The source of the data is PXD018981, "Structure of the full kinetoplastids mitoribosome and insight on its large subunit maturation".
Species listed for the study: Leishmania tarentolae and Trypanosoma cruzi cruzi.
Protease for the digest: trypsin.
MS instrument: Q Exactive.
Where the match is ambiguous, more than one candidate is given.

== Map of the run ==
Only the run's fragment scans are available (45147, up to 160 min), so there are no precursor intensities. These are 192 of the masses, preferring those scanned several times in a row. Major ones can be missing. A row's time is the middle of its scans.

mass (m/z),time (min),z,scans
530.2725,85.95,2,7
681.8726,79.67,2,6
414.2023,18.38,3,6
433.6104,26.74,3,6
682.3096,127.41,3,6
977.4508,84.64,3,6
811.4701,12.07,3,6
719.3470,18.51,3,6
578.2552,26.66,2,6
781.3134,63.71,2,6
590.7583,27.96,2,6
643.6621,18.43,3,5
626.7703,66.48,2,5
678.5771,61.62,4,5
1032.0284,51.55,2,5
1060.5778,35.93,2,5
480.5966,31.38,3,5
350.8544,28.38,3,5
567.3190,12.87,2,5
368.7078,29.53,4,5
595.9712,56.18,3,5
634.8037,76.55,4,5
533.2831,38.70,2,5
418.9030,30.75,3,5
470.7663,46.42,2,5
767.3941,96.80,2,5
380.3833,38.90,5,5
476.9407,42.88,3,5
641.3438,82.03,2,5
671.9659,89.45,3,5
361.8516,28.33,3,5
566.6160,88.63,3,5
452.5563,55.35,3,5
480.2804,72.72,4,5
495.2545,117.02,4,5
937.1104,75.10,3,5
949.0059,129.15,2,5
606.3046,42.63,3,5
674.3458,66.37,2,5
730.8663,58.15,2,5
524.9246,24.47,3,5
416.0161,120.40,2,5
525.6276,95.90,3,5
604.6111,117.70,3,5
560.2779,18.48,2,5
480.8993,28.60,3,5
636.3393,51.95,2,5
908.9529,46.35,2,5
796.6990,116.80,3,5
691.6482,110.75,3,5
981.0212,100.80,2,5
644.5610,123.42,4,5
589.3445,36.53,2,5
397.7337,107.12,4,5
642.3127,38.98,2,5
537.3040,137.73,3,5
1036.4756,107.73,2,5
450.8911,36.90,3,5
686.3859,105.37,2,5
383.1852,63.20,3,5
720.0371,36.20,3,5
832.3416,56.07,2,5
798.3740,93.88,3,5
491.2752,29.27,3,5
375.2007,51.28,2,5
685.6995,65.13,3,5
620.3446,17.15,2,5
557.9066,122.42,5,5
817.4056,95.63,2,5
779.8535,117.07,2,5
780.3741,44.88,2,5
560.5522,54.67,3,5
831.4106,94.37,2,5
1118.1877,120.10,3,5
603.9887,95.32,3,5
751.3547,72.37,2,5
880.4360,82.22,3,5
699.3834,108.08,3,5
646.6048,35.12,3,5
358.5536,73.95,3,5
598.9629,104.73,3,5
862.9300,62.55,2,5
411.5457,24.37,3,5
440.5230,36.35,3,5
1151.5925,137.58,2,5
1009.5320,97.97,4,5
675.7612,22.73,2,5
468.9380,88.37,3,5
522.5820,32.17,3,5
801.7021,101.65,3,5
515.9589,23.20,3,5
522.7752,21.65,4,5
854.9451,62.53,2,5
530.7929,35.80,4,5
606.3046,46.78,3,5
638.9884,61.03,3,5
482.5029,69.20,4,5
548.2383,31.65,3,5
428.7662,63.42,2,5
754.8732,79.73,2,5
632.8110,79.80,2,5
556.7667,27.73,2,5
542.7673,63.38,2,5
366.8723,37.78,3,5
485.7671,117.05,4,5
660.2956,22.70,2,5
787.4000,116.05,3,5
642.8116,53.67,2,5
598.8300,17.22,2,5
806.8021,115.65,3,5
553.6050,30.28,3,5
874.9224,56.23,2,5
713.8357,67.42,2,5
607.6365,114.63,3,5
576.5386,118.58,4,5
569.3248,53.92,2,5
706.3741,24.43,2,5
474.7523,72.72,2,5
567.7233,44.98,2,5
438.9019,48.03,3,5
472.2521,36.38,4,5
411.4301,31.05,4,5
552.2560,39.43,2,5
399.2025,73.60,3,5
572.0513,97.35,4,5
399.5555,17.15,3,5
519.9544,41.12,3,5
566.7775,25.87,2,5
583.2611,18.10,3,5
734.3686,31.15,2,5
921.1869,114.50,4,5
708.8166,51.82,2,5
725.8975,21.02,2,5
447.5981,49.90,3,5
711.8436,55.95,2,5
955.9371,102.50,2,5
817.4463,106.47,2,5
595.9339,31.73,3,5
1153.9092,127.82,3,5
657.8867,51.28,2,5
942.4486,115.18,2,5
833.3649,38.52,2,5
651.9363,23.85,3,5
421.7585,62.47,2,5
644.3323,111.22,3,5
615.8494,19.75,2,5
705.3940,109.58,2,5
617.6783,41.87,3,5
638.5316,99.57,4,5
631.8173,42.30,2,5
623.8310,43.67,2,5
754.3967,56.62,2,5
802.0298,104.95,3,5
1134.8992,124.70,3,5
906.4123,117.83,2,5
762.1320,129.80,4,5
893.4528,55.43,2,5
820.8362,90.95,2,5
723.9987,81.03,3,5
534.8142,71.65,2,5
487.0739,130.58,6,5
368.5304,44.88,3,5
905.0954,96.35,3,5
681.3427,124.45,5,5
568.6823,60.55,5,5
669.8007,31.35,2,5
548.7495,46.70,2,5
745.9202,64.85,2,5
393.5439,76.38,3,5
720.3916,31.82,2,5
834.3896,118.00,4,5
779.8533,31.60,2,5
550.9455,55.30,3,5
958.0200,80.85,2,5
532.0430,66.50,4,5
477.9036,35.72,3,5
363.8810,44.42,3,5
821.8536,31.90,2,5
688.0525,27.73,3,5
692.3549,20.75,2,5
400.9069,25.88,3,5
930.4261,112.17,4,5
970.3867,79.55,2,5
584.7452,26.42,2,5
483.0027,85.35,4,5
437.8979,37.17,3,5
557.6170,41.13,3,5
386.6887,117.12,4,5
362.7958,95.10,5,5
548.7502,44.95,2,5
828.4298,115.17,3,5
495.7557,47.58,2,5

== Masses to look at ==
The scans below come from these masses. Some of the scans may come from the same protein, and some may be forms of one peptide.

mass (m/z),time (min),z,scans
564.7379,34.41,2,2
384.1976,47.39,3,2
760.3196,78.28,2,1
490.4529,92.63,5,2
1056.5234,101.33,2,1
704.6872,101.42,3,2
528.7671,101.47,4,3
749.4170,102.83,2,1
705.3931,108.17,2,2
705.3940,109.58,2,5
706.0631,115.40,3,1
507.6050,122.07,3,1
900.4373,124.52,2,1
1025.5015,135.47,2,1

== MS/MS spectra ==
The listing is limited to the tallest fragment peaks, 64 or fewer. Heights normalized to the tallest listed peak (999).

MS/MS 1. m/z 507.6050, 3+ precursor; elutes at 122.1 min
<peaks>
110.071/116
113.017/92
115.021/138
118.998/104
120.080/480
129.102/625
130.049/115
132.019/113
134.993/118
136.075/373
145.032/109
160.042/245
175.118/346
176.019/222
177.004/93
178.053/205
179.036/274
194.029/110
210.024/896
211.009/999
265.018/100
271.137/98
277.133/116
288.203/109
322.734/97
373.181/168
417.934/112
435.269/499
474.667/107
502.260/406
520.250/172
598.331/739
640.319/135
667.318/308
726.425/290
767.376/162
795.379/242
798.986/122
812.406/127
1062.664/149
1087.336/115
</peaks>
Fragment assignments: 175.118 is y1 +R, 288.203 is y2 +L, 435.269 is y3 +F, 598.331 is y4 +Y, 726.425 is y5 +K, 130.049 is b1 +[+42.0106]-S, 373.181 is b3 +SR, 520.250 is b4 +F, 667.318 is b5 +F, 795.379 is b6 +Q, 767.376 is a6, 120.080 is immonium F, 136.075 is immonium Y
Candidate: [+42.0106]-SSRFFQKYFLR (0.99)
From: Uncharacterized protein (C3747_2g755c, A0A2V2XLQ7, Trypanosoma cruzi)

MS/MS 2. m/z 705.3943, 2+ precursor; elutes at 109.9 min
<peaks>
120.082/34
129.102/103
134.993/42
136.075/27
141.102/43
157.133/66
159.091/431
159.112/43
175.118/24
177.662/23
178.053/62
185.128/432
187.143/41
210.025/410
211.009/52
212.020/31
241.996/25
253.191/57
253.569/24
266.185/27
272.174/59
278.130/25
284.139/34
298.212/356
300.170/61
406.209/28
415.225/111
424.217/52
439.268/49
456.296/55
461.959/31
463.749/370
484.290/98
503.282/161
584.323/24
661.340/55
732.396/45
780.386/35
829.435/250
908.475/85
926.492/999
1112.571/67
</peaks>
Fragment assignments: 503.282 is y5, 732.396 is y8 +AGT, 829.435 is y9 +P, 415.225 is y9++, 926.492 is y10 +P, 463.749 is y10++, 1112.571 is y11 +W, 185.128 is b2 +AL, 298.212 is b3 +L, 484.290 is b4 +W, 129.102 is y1-H2O, 908.475 is y10-H2O, 157.133 is a2, 456.296 is a4, 272.174 is internal-LW-CO, 284.139 is internal-WP, 300.170 is internal-LW, 424.217 is internal-PPAGT, 159.091 is immonium W
Candidate: ALLWPPAGTPSATK (0.99)
From: Uncharacterized protein (C3747_2g755c, A0A2V2XLQ7, Trypanosoma cruzi)

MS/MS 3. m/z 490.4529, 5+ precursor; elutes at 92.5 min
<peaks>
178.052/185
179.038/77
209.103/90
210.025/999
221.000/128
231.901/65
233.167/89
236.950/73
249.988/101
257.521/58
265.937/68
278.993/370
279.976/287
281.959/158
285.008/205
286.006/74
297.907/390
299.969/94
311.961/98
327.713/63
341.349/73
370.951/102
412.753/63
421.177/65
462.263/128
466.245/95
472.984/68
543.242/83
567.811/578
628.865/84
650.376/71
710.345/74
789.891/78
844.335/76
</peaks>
Fragment assignments: 543.242 is y4, 844.335 is y7 +DAD, 209.103 is b2 +HA, 462.263 is b8++, 567.811 is b10++ +PN
Candidate: HAKGYRPIPNPILFDADAHC[+57.0215]R (0.90)
From: Uncharacterized protein (C3747_2g755c, A0A2V2XLQ7, Trypanosoma cruzi)

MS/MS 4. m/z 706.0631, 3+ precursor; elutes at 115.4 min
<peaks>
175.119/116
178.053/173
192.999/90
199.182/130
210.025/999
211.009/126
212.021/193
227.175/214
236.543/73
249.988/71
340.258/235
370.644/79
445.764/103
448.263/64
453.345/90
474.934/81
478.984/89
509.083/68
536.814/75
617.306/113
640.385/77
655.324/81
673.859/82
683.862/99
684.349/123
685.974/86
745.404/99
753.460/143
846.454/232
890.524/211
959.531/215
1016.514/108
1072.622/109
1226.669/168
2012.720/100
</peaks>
Fragment assignments: 175.119 is y1 +R, 655.324 is y6, 1016.514 is y9 +TLF, 1226.669 is y11 +PL, 640.385 is b6, 753.460 is b7 +I, 890.524 is b8 +H, 445.764 is b8++, 673.859 is y12-NH3++
Candidate: RGEALLIHPLTLFATHGNR (0.90)
From: Phytanoyl-CoA dioxygenase (C3747_124g113, A0A2V2WAZ5, Trypanosoma cruzi)
Another precursor seems to contribute: LLLLLTKPVMDR (2+, m/z 706.44): 227.175 is b2, 340.258 is b3, 453.345 is b4, 617.306 is y5, 745.404 is y6, 846.454 is y7, 959.531 is y8, 1072.622 is y9

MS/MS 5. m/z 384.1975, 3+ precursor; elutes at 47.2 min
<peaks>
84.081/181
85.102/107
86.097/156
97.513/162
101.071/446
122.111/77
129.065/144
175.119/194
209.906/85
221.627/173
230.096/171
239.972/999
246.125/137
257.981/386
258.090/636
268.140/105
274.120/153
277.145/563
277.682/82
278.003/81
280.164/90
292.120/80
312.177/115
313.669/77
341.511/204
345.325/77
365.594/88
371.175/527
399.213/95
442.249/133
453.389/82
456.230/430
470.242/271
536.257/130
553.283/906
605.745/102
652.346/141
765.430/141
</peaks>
Fragment assignments: 175.119 is y1 +R, 312.177 is y2 +H, 399.213 is y3 +S, 456.230 is y4 +G, 553.283 is y5 +P, 277.145 is y5++, 652.346 is y6 +V, 765.430 is y7 +L, 341.511 is y9+++ +PC[+57.0215], 129.065 is b2 +GA, 536.257 is y5-NH3, 268.140 is y5-H2O++, 101.071 is a2, 230.096 is internal-PC[+57.0215]-CO, 246.125 is internal-C[+57.0215]L-CO, 258.090 is internal-PC[+57.0215], 274.120 is internal-C[+57.0215]L, 371.175 is internal-PC[+57.0215]L, 470.242 is internal-PC[+57.0215]LV, 86.097 is immonium L/I
Candidate: GAPC[+57.0215]LVPGSHR (0.99)
From: Phytanoyl-CoA dioxygenase (C3747_124g113, A0A2V2WAZ5, Trypanosoma cruzi)

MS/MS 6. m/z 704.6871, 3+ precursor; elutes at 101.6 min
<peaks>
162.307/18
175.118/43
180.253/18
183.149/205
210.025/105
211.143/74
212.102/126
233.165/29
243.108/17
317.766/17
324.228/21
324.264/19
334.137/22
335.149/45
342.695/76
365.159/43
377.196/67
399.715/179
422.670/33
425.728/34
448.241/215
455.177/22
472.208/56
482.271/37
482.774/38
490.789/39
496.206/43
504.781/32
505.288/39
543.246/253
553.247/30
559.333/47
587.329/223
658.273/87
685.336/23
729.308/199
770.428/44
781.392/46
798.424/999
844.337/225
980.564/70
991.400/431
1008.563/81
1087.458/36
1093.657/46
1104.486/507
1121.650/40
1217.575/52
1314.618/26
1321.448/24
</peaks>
Against scan 3, this peptide measures about 336.19 Da lighter. Recurring here: scan 3's y4 and y7. Shifted by that mass, divided by the ion's charge: scan 3's b10++ to 399.715 (b7++ here).
Fragment assignments: 175.118 is y1 +R, 335.149 is y2 +C[+57.0215], 472.208 is y3 +H, 543.246 is y4 +A, 658.273 is y5 +D, 729.308 is y6 +A, 365.159 is y6++, 844.337 is y7 +D, 422.670 is y7++, 991.400 is y8 +F, 496.206 is y8++, 1104.486 is y9 +L, 1217.575 is y10 +I, 1314.618 is y11 +P, 377.196 is b3 +GYR, 587.329 is b5 +PI, 342.695 is b6++ +P, 798.424 is b7 +N, 399.715 is b7++, 448.241 is b8++ +P, 1008.563 is b9 +I, 504.781 is b9++, 1121.650 is b10 +L, 455.177 is y3-NH3, 1087.458 is y9-NH3, 781.392 is b7-NH3, 559.333 is a5, 770.428 is a7, 980.564 is a9, 183.149 is internal-PI-CO, 211.143 is internal-PI, 212.102 is internal-PN, 324.228 is internal-PIL, 334.137 is internal-FDA, 505.288 is b9++ isotope
Candidate: GYRPIPNPILFDADAHC[+57.0215]R (0.99)
From: Uncharacterized protein (C3747_2g755c, A0A2V2XLQ7, Trypanosoma cruzi)

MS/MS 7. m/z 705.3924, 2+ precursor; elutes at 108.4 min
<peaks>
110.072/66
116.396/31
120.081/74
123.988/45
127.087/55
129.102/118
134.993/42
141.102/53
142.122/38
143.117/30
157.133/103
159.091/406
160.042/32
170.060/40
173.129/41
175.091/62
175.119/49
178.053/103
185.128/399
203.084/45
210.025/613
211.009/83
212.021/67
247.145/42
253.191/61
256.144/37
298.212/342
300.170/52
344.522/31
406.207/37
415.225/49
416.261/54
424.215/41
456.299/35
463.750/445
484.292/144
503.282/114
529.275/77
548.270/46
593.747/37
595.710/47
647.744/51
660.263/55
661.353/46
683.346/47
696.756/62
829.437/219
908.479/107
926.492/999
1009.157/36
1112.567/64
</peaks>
The same precursor as scan 2, but 2 min earlier. Recurring here: scan 2's b3, b4, y5, y9, y9++, y10, y10++ and y11.
Fragment assignments: 503.282 is y5, 661.353 is y7 +GT, 829.437 is y9 +PA, 415.225 is y9++, 926.492 is y10 +P, 463.750 is y10++, 1112.567 is y11 +W, 185.128 is b2 +AL, 298.212 is b3 +L, 484.292 is b4 +W, 129.102 is y1-H2O, 908.479 is y10-H2O, 157.133 is a2, 456.299 is a4, 300.170 is internal-LW, 424.215 is internal-PPAGT, 159.091 is immonium W
Candidate: ALLWPPAGTPSATK (0.90)
From: Uncharacterized protein (C3747_2g755c, A0A2V2XLQ7, Trypanosoma cruzi)

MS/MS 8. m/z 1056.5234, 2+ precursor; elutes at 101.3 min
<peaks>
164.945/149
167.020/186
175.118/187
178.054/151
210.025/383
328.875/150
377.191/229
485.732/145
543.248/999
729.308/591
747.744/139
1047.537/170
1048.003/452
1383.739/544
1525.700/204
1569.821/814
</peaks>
Same neutral mass as scan 6, in a different charge state and at about the same time. Recurring here: scan 6's b3, y1, y4 and y6.
Fragment assignments: 175.118 is y1 +R, 543.248 is y4 +AHC[+57.0215], 729.308 is y6 +AD, 1525.700 is y13, 377.191 is b3 +GYR, 1383.739 is b12, 1569.821 is b14 +AD, 1047.537 is parent-H2O++, 1048.003 is parent-NH3++
Candidate: GYRPIPNPILFDADAHC[+57.0215]R (0.90)
From: Uncharacterized protein (C3747_2g755c, A0A2V2XLQ7, Trypanosoma cruzi)

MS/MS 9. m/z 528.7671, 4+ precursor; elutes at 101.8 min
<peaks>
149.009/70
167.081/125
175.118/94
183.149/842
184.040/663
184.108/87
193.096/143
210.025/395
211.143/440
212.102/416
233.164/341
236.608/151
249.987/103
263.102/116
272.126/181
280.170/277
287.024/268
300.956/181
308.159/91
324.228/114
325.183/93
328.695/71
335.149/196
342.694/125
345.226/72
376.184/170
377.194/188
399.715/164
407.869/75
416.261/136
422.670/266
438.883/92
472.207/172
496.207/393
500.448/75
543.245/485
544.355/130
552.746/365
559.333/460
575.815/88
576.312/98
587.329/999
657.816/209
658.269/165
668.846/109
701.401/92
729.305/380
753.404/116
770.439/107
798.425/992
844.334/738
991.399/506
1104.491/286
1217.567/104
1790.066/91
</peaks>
Same neutral mass as scan 6, at another charge and at about the same time. Shared peaks include that scan's y5, y6, y7, y7++, y8, y8++, y9 and y10.
Fragment assignments: 175.118 is y1 +R, 335.149 is y2 +C[+57.0215], 472.207 is y3 +H, 236.608 is y3++, 543.245 is y4 +A, 272.126 is y4++, 658.269 is y5 +D, 729.305 is y6 +A, 844.334 is y7 +D, 422.670 is y7++, 991.399 is y8 +F, 496.207 is y8++, 1104.491 is y9 +L, 552.746 is y9++, 1217.567 is y10 +I, 657.816 is y11++ +P, 438.883 is y11+++, 377.194 is b3 +GYR, 587.329 is b5 +PI, 342.694 is b6++ +P, 798.425 is b7 +N, 399.715 is b7++, 193.096 is a2, 559.333 is a5, 183.149 is internal-PI-CO, 184.108 is internal-PN-CO, 211.143 is internal-PI, 212.102 is internal-PN, 263.102 is internal-FD, 324.228 is internal-PIL, 376.184 is internal-LFD
Candidate: GYRPIPNPILFDADAHC[+57.0215]R (0.99)
From: Uncharacterized protein (C3747_2g755c, A0A2V2XLQ7, Trypanosoma cruzi)

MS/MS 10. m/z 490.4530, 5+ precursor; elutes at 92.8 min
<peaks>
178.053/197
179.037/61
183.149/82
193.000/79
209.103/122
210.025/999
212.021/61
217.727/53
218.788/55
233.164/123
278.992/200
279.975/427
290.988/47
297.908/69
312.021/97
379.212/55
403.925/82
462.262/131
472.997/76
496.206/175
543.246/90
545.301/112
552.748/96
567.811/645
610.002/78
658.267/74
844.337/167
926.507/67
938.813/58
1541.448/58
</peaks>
The same precursor as scan 3 and at about the same time. Recurring here: scan 3's b2, b8++, b10++, y4 and y7.
Fragment assignments: 543.246 is y4, 658.267 is y5 +D, 844.337 is y7 +DA, 496.206 is y8++ +F, 552.748 is y9++ +L, 209.103 is b2 +HA, 462.262 is b8++, 567.811 is b10++ +PN
Candidate: HAKGYRPIPNPILFDADAHC[+57.0215]R (0.90)
From: Uncharacterized protein (C3747_2g755c, A0A2V2XLQ7, Trypanosoma cruzi)

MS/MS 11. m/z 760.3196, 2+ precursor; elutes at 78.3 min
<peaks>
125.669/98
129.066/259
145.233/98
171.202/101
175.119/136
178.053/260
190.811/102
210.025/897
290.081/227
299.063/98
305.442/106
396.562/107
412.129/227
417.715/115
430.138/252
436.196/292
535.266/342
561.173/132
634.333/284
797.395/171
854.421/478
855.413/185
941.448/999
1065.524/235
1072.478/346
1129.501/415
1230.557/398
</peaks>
Fragment assignments: 175.119 is y1 +R, 436.196 is y3 +TC[+57.0215], 535.266 is y4 +V, 634.333 is y5 +V, 797.395 is y6 +Y, 854.421 is y7 +G, 941.448 is y8 +S, 1129.501 is y10 +GM, 1230.557 is y11 +T, 290.081 is b2 +EC[+57.0215], 430.138 is b4-H2O, 561.173 is b5-H2O
Candidate: EC[+57.0215]TGMSGYVVTC[+57.0215]R (0.99)
From: Uncharacterized protein (C3747_2g755c, A0A2V2XLQ7, Trypanosoma cruzi)

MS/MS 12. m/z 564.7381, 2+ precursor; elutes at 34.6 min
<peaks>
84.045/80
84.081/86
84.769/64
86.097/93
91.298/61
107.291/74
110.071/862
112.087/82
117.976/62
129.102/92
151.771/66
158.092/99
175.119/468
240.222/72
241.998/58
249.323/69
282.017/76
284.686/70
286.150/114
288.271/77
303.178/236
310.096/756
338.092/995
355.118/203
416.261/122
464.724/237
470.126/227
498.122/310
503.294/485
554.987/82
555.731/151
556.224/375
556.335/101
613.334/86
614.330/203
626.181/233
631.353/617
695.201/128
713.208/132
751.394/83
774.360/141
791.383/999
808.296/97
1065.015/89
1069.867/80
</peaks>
Fragment assignments: 175.119 is y1 +R, 303.178 is y2 +Q, 416.261 is y3 +I, 503.294 is y4 +S, 631.353 is y5 +Q, 791.383 is y6 +C[+57.0215], 464.724 is y7++ +H, 338.092 is b3 +C[+39.9949]GH, 498.122 is b4 +C[+57.0215], 626.181 is b5 +Q, 713.208 is b6 +S, 158.092 is y1-NH3, 286.150 is y2-NH3, 614.330 is y5-NH3, 774.360 is y6-NH3, 695.201 is b6-H2O, 310.096 is a3, 470.126 is a4, 555.731 is parent-H2O++, 556.224 is parent-NH3++, 355.118 is internal-GHC[+57.0215], 84.045 is immonium Q-NH3, 86.097 is immonium L/I, 110.071 is immonium H, 112.087 is immonium R-NH3
Candidate: C[+39.9949]GHC[+57.0215]QSIQR (0.75)
From: Uncharacterized protein (C3747_2g755c, A0A2V2XLQ7, Trypanosoma cruzi), if the peptide is right

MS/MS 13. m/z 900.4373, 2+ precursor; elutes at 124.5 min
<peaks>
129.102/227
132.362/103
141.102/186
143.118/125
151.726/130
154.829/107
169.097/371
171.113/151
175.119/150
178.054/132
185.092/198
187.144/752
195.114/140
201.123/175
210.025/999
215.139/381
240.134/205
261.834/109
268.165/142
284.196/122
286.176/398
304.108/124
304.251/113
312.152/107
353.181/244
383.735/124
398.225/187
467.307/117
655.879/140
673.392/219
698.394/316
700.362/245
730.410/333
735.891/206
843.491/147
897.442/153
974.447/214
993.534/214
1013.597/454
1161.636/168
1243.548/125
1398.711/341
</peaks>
Fragment assignments: none made
Candidate: no confident match

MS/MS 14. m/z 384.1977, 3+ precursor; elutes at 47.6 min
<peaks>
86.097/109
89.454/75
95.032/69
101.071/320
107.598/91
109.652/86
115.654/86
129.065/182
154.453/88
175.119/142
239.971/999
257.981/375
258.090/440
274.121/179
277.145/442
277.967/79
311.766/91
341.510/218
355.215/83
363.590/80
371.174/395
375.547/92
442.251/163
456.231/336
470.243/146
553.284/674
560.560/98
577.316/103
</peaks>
Same precursor as scan 5 and at about the same time. Shared peaks include scan 5's b2, y1, y4, y5, y5++ and y9+++.
Fragment assignments: 175.119 is y1 +R, 456.231 is y4 +GSH, 553.284 is y5 +P, 277.145 is y5++, 341.510 is y9+++, 129.065 is b2 +GA, 101.071 is a2, 371.174 is internal-PC[+57.0215]L, 470.243 is internal-PC[+57.0215]LV, 86.097 is immonium L/I
Candidate: GAPC[+57.0215]LVPGSHR (0.90)
From: Phytanoyl-CoA dioxygenase (C3747_124g113, A0A2V2WAZ5, Trypanosoma cruzi)

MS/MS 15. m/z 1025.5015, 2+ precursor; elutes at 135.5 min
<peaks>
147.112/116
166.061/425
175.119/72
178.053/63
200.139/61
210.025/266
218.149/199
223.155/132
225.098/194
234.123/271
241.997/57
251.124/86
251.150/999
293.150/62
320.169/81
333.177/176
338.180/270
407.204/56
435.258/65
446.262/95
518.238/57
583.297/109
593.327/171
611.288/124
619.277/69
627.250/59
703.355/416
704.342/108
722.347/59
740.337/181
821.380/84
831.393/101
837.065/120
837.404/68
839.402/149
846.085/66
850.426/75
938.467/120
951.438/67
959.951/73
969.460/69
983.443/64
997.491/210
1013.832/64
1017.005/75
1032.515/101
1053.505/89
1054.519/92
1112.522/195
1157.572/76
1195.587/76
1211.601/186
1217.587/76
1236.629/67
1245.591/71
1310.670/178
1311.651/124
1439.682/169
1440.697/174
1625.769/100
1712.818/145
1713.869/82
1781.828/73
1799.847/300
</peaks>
Fragment assignments: 147.112 is y1 +K, 218.149 is y2 +A, 333.177 is y3 +D, 446.262 is y4 +L, 593.327 is y5 +F, 850.426 is y7 +QE, 997.491 is y8 +F, 1112.522 is y9 +D, 1211.601 is y10 +V, 1310.670 is y11 +V, 1439.682 is y12 +E, 1625.769 is y13 +W, 1712.818 is y14 +S, 1799.847 is y15 +S, 251.150 is b2 +IH, 338.180 is b3 +S, 611.288 is b5 +SW, 740.337 is b6 +E, 839.402 is b7 +V, 938.467 is b8 +V, 1053.505 is b9 +D, 200.139 is y2-H2O, 1781.828 is y15-H2O, 959.951 is y16-H2O++, 320.169 is b3-H2O, 407.204 is b4-H2O, 821.380 is b7-H2O, 518.238 is b9-H2O++, 223.155 is a2, 583.297 is a5, 1017.005 is parent-NH3++, 225.098 is internal-HS, 1440.697 is y12 isotope
Candidate: IHSSWEVVDFQEFLDAK (0.99)
From: Uncharacterized protein (C3747_2g755c, A0A2V2XLQ7, Trypanosoma cruzi)

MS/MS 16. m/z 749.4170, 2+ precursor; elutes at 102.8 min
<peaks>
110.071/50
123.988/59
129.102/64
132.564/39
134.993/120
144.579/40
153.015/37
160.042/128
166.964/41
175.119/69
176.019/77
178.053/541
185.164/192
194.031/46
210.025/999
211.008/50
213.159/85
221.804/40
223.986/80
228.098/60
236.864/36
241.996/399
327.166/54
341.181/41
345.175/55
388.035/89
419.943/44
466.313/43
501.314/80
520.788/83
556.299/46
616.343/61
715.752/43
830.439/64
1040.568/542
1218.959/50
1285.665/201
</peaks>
Fragment assignments: 175.119 is y1 +R, 501.314 is y4 +QVV, 616.343 is y5 +D, 830.439 is y7 +DV, 1040.568 is y9 +PI, 520.788 is y9++, 556.299 is y10++ +A, 1285.665 is y12 +SS, 213.159 is b2 +VL, 185.164 is a2
Candidate: VLSSAPIDVDQVVR (0.99)
From: Spliced leader RNA PSE-promoter transcription factor (ECC02_004590, A0A7J6Y6K1, Trypanosoma cruzi)

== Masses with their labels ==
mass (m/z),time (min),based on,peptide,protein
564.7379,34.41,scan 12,C[+39.9949]GHC[+57.0215]QSIQR (uncertain),"Uncharacterized protein (A0A2V2XLQ7), if the peptide is right"
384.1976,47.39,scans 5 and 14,GAPC[+57.0215]LVPGSHR,Phytanoyl-CoA dioxygenase (A0A2V2WAZ5)
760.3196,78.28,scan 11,EC[+57.0215]TGMSGYVVTC[+57.0215]R,Uncharacterized protein (A0A2V2XLQ7)
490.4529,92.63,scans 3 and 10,HAKGYRPIPNPILFDADAHC[+57.0215]R,Uncharacterized protein (A0A2V2XLQ7)
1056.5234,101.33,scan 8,GYRPIPNPILFDADAHC[+57.0215]R,Uncharacterized protein (A0A2V2XLQ7)
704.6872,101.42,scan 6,GYRPIPNPILFDADAHC[+57.0215]R,Uncharacterized protein (A0A2V2XLQ7)
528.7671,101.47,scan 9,GYRPIPNPILFDADAHC[+57.0215]R,Uncharacterized protein (A0A2V2XLQ7)
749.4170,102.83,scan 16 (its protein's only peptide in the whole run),VLSSAPIDVDQVVR,Spliced leader RNA PSE-promoter transcription factor (A0A7J6Y6K1) (rests on one peptide)
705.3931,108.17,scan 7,ALLWPPAGTPSATK,Uncharacterized protein (A0A2V2XLQ7)
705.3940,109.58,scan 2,ALLWPPAGTPSATK,Uncharacterized protein (A0A2V2XLQ7)
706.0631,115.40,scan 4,RGEALLIHPLTLFATHGNR,Phytanoyl-CoA dioxygenase (A0A2V2WAZ5)
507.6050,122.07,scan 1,[+42.0106]-SSRFFQKYFLR,Uncharacterized protein (A0A2V2XLQ7)
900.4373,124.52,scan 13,not assigned,-
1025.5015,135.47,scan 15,IHSSWEVVDFQEFLDAK,Uncharacterized protein (A0A2V2XLQ7)

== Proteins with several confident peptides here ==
- Scans 1, 2, 3, 6, 7, 8, 9, 10, 11 and 15: 6 peptides of Uncharacterized protein (C3747_2g755c, A0A2V2XLQ7, Trypanosoma cruzi). These scans cover residues 2-12, 22-42, 50-62, 69-85 and 95-108 of its 111 residues. Scan 12 may belong here too.
- Scans 4, 5 and 14: 2 peptides of Phytanoyl-CoA dioxygenase (C3747_124g113, A0A2V2WAZ5, Trypanosoma cruzi). These scans cover residues 226-236 and 285-303 of its 375 residues.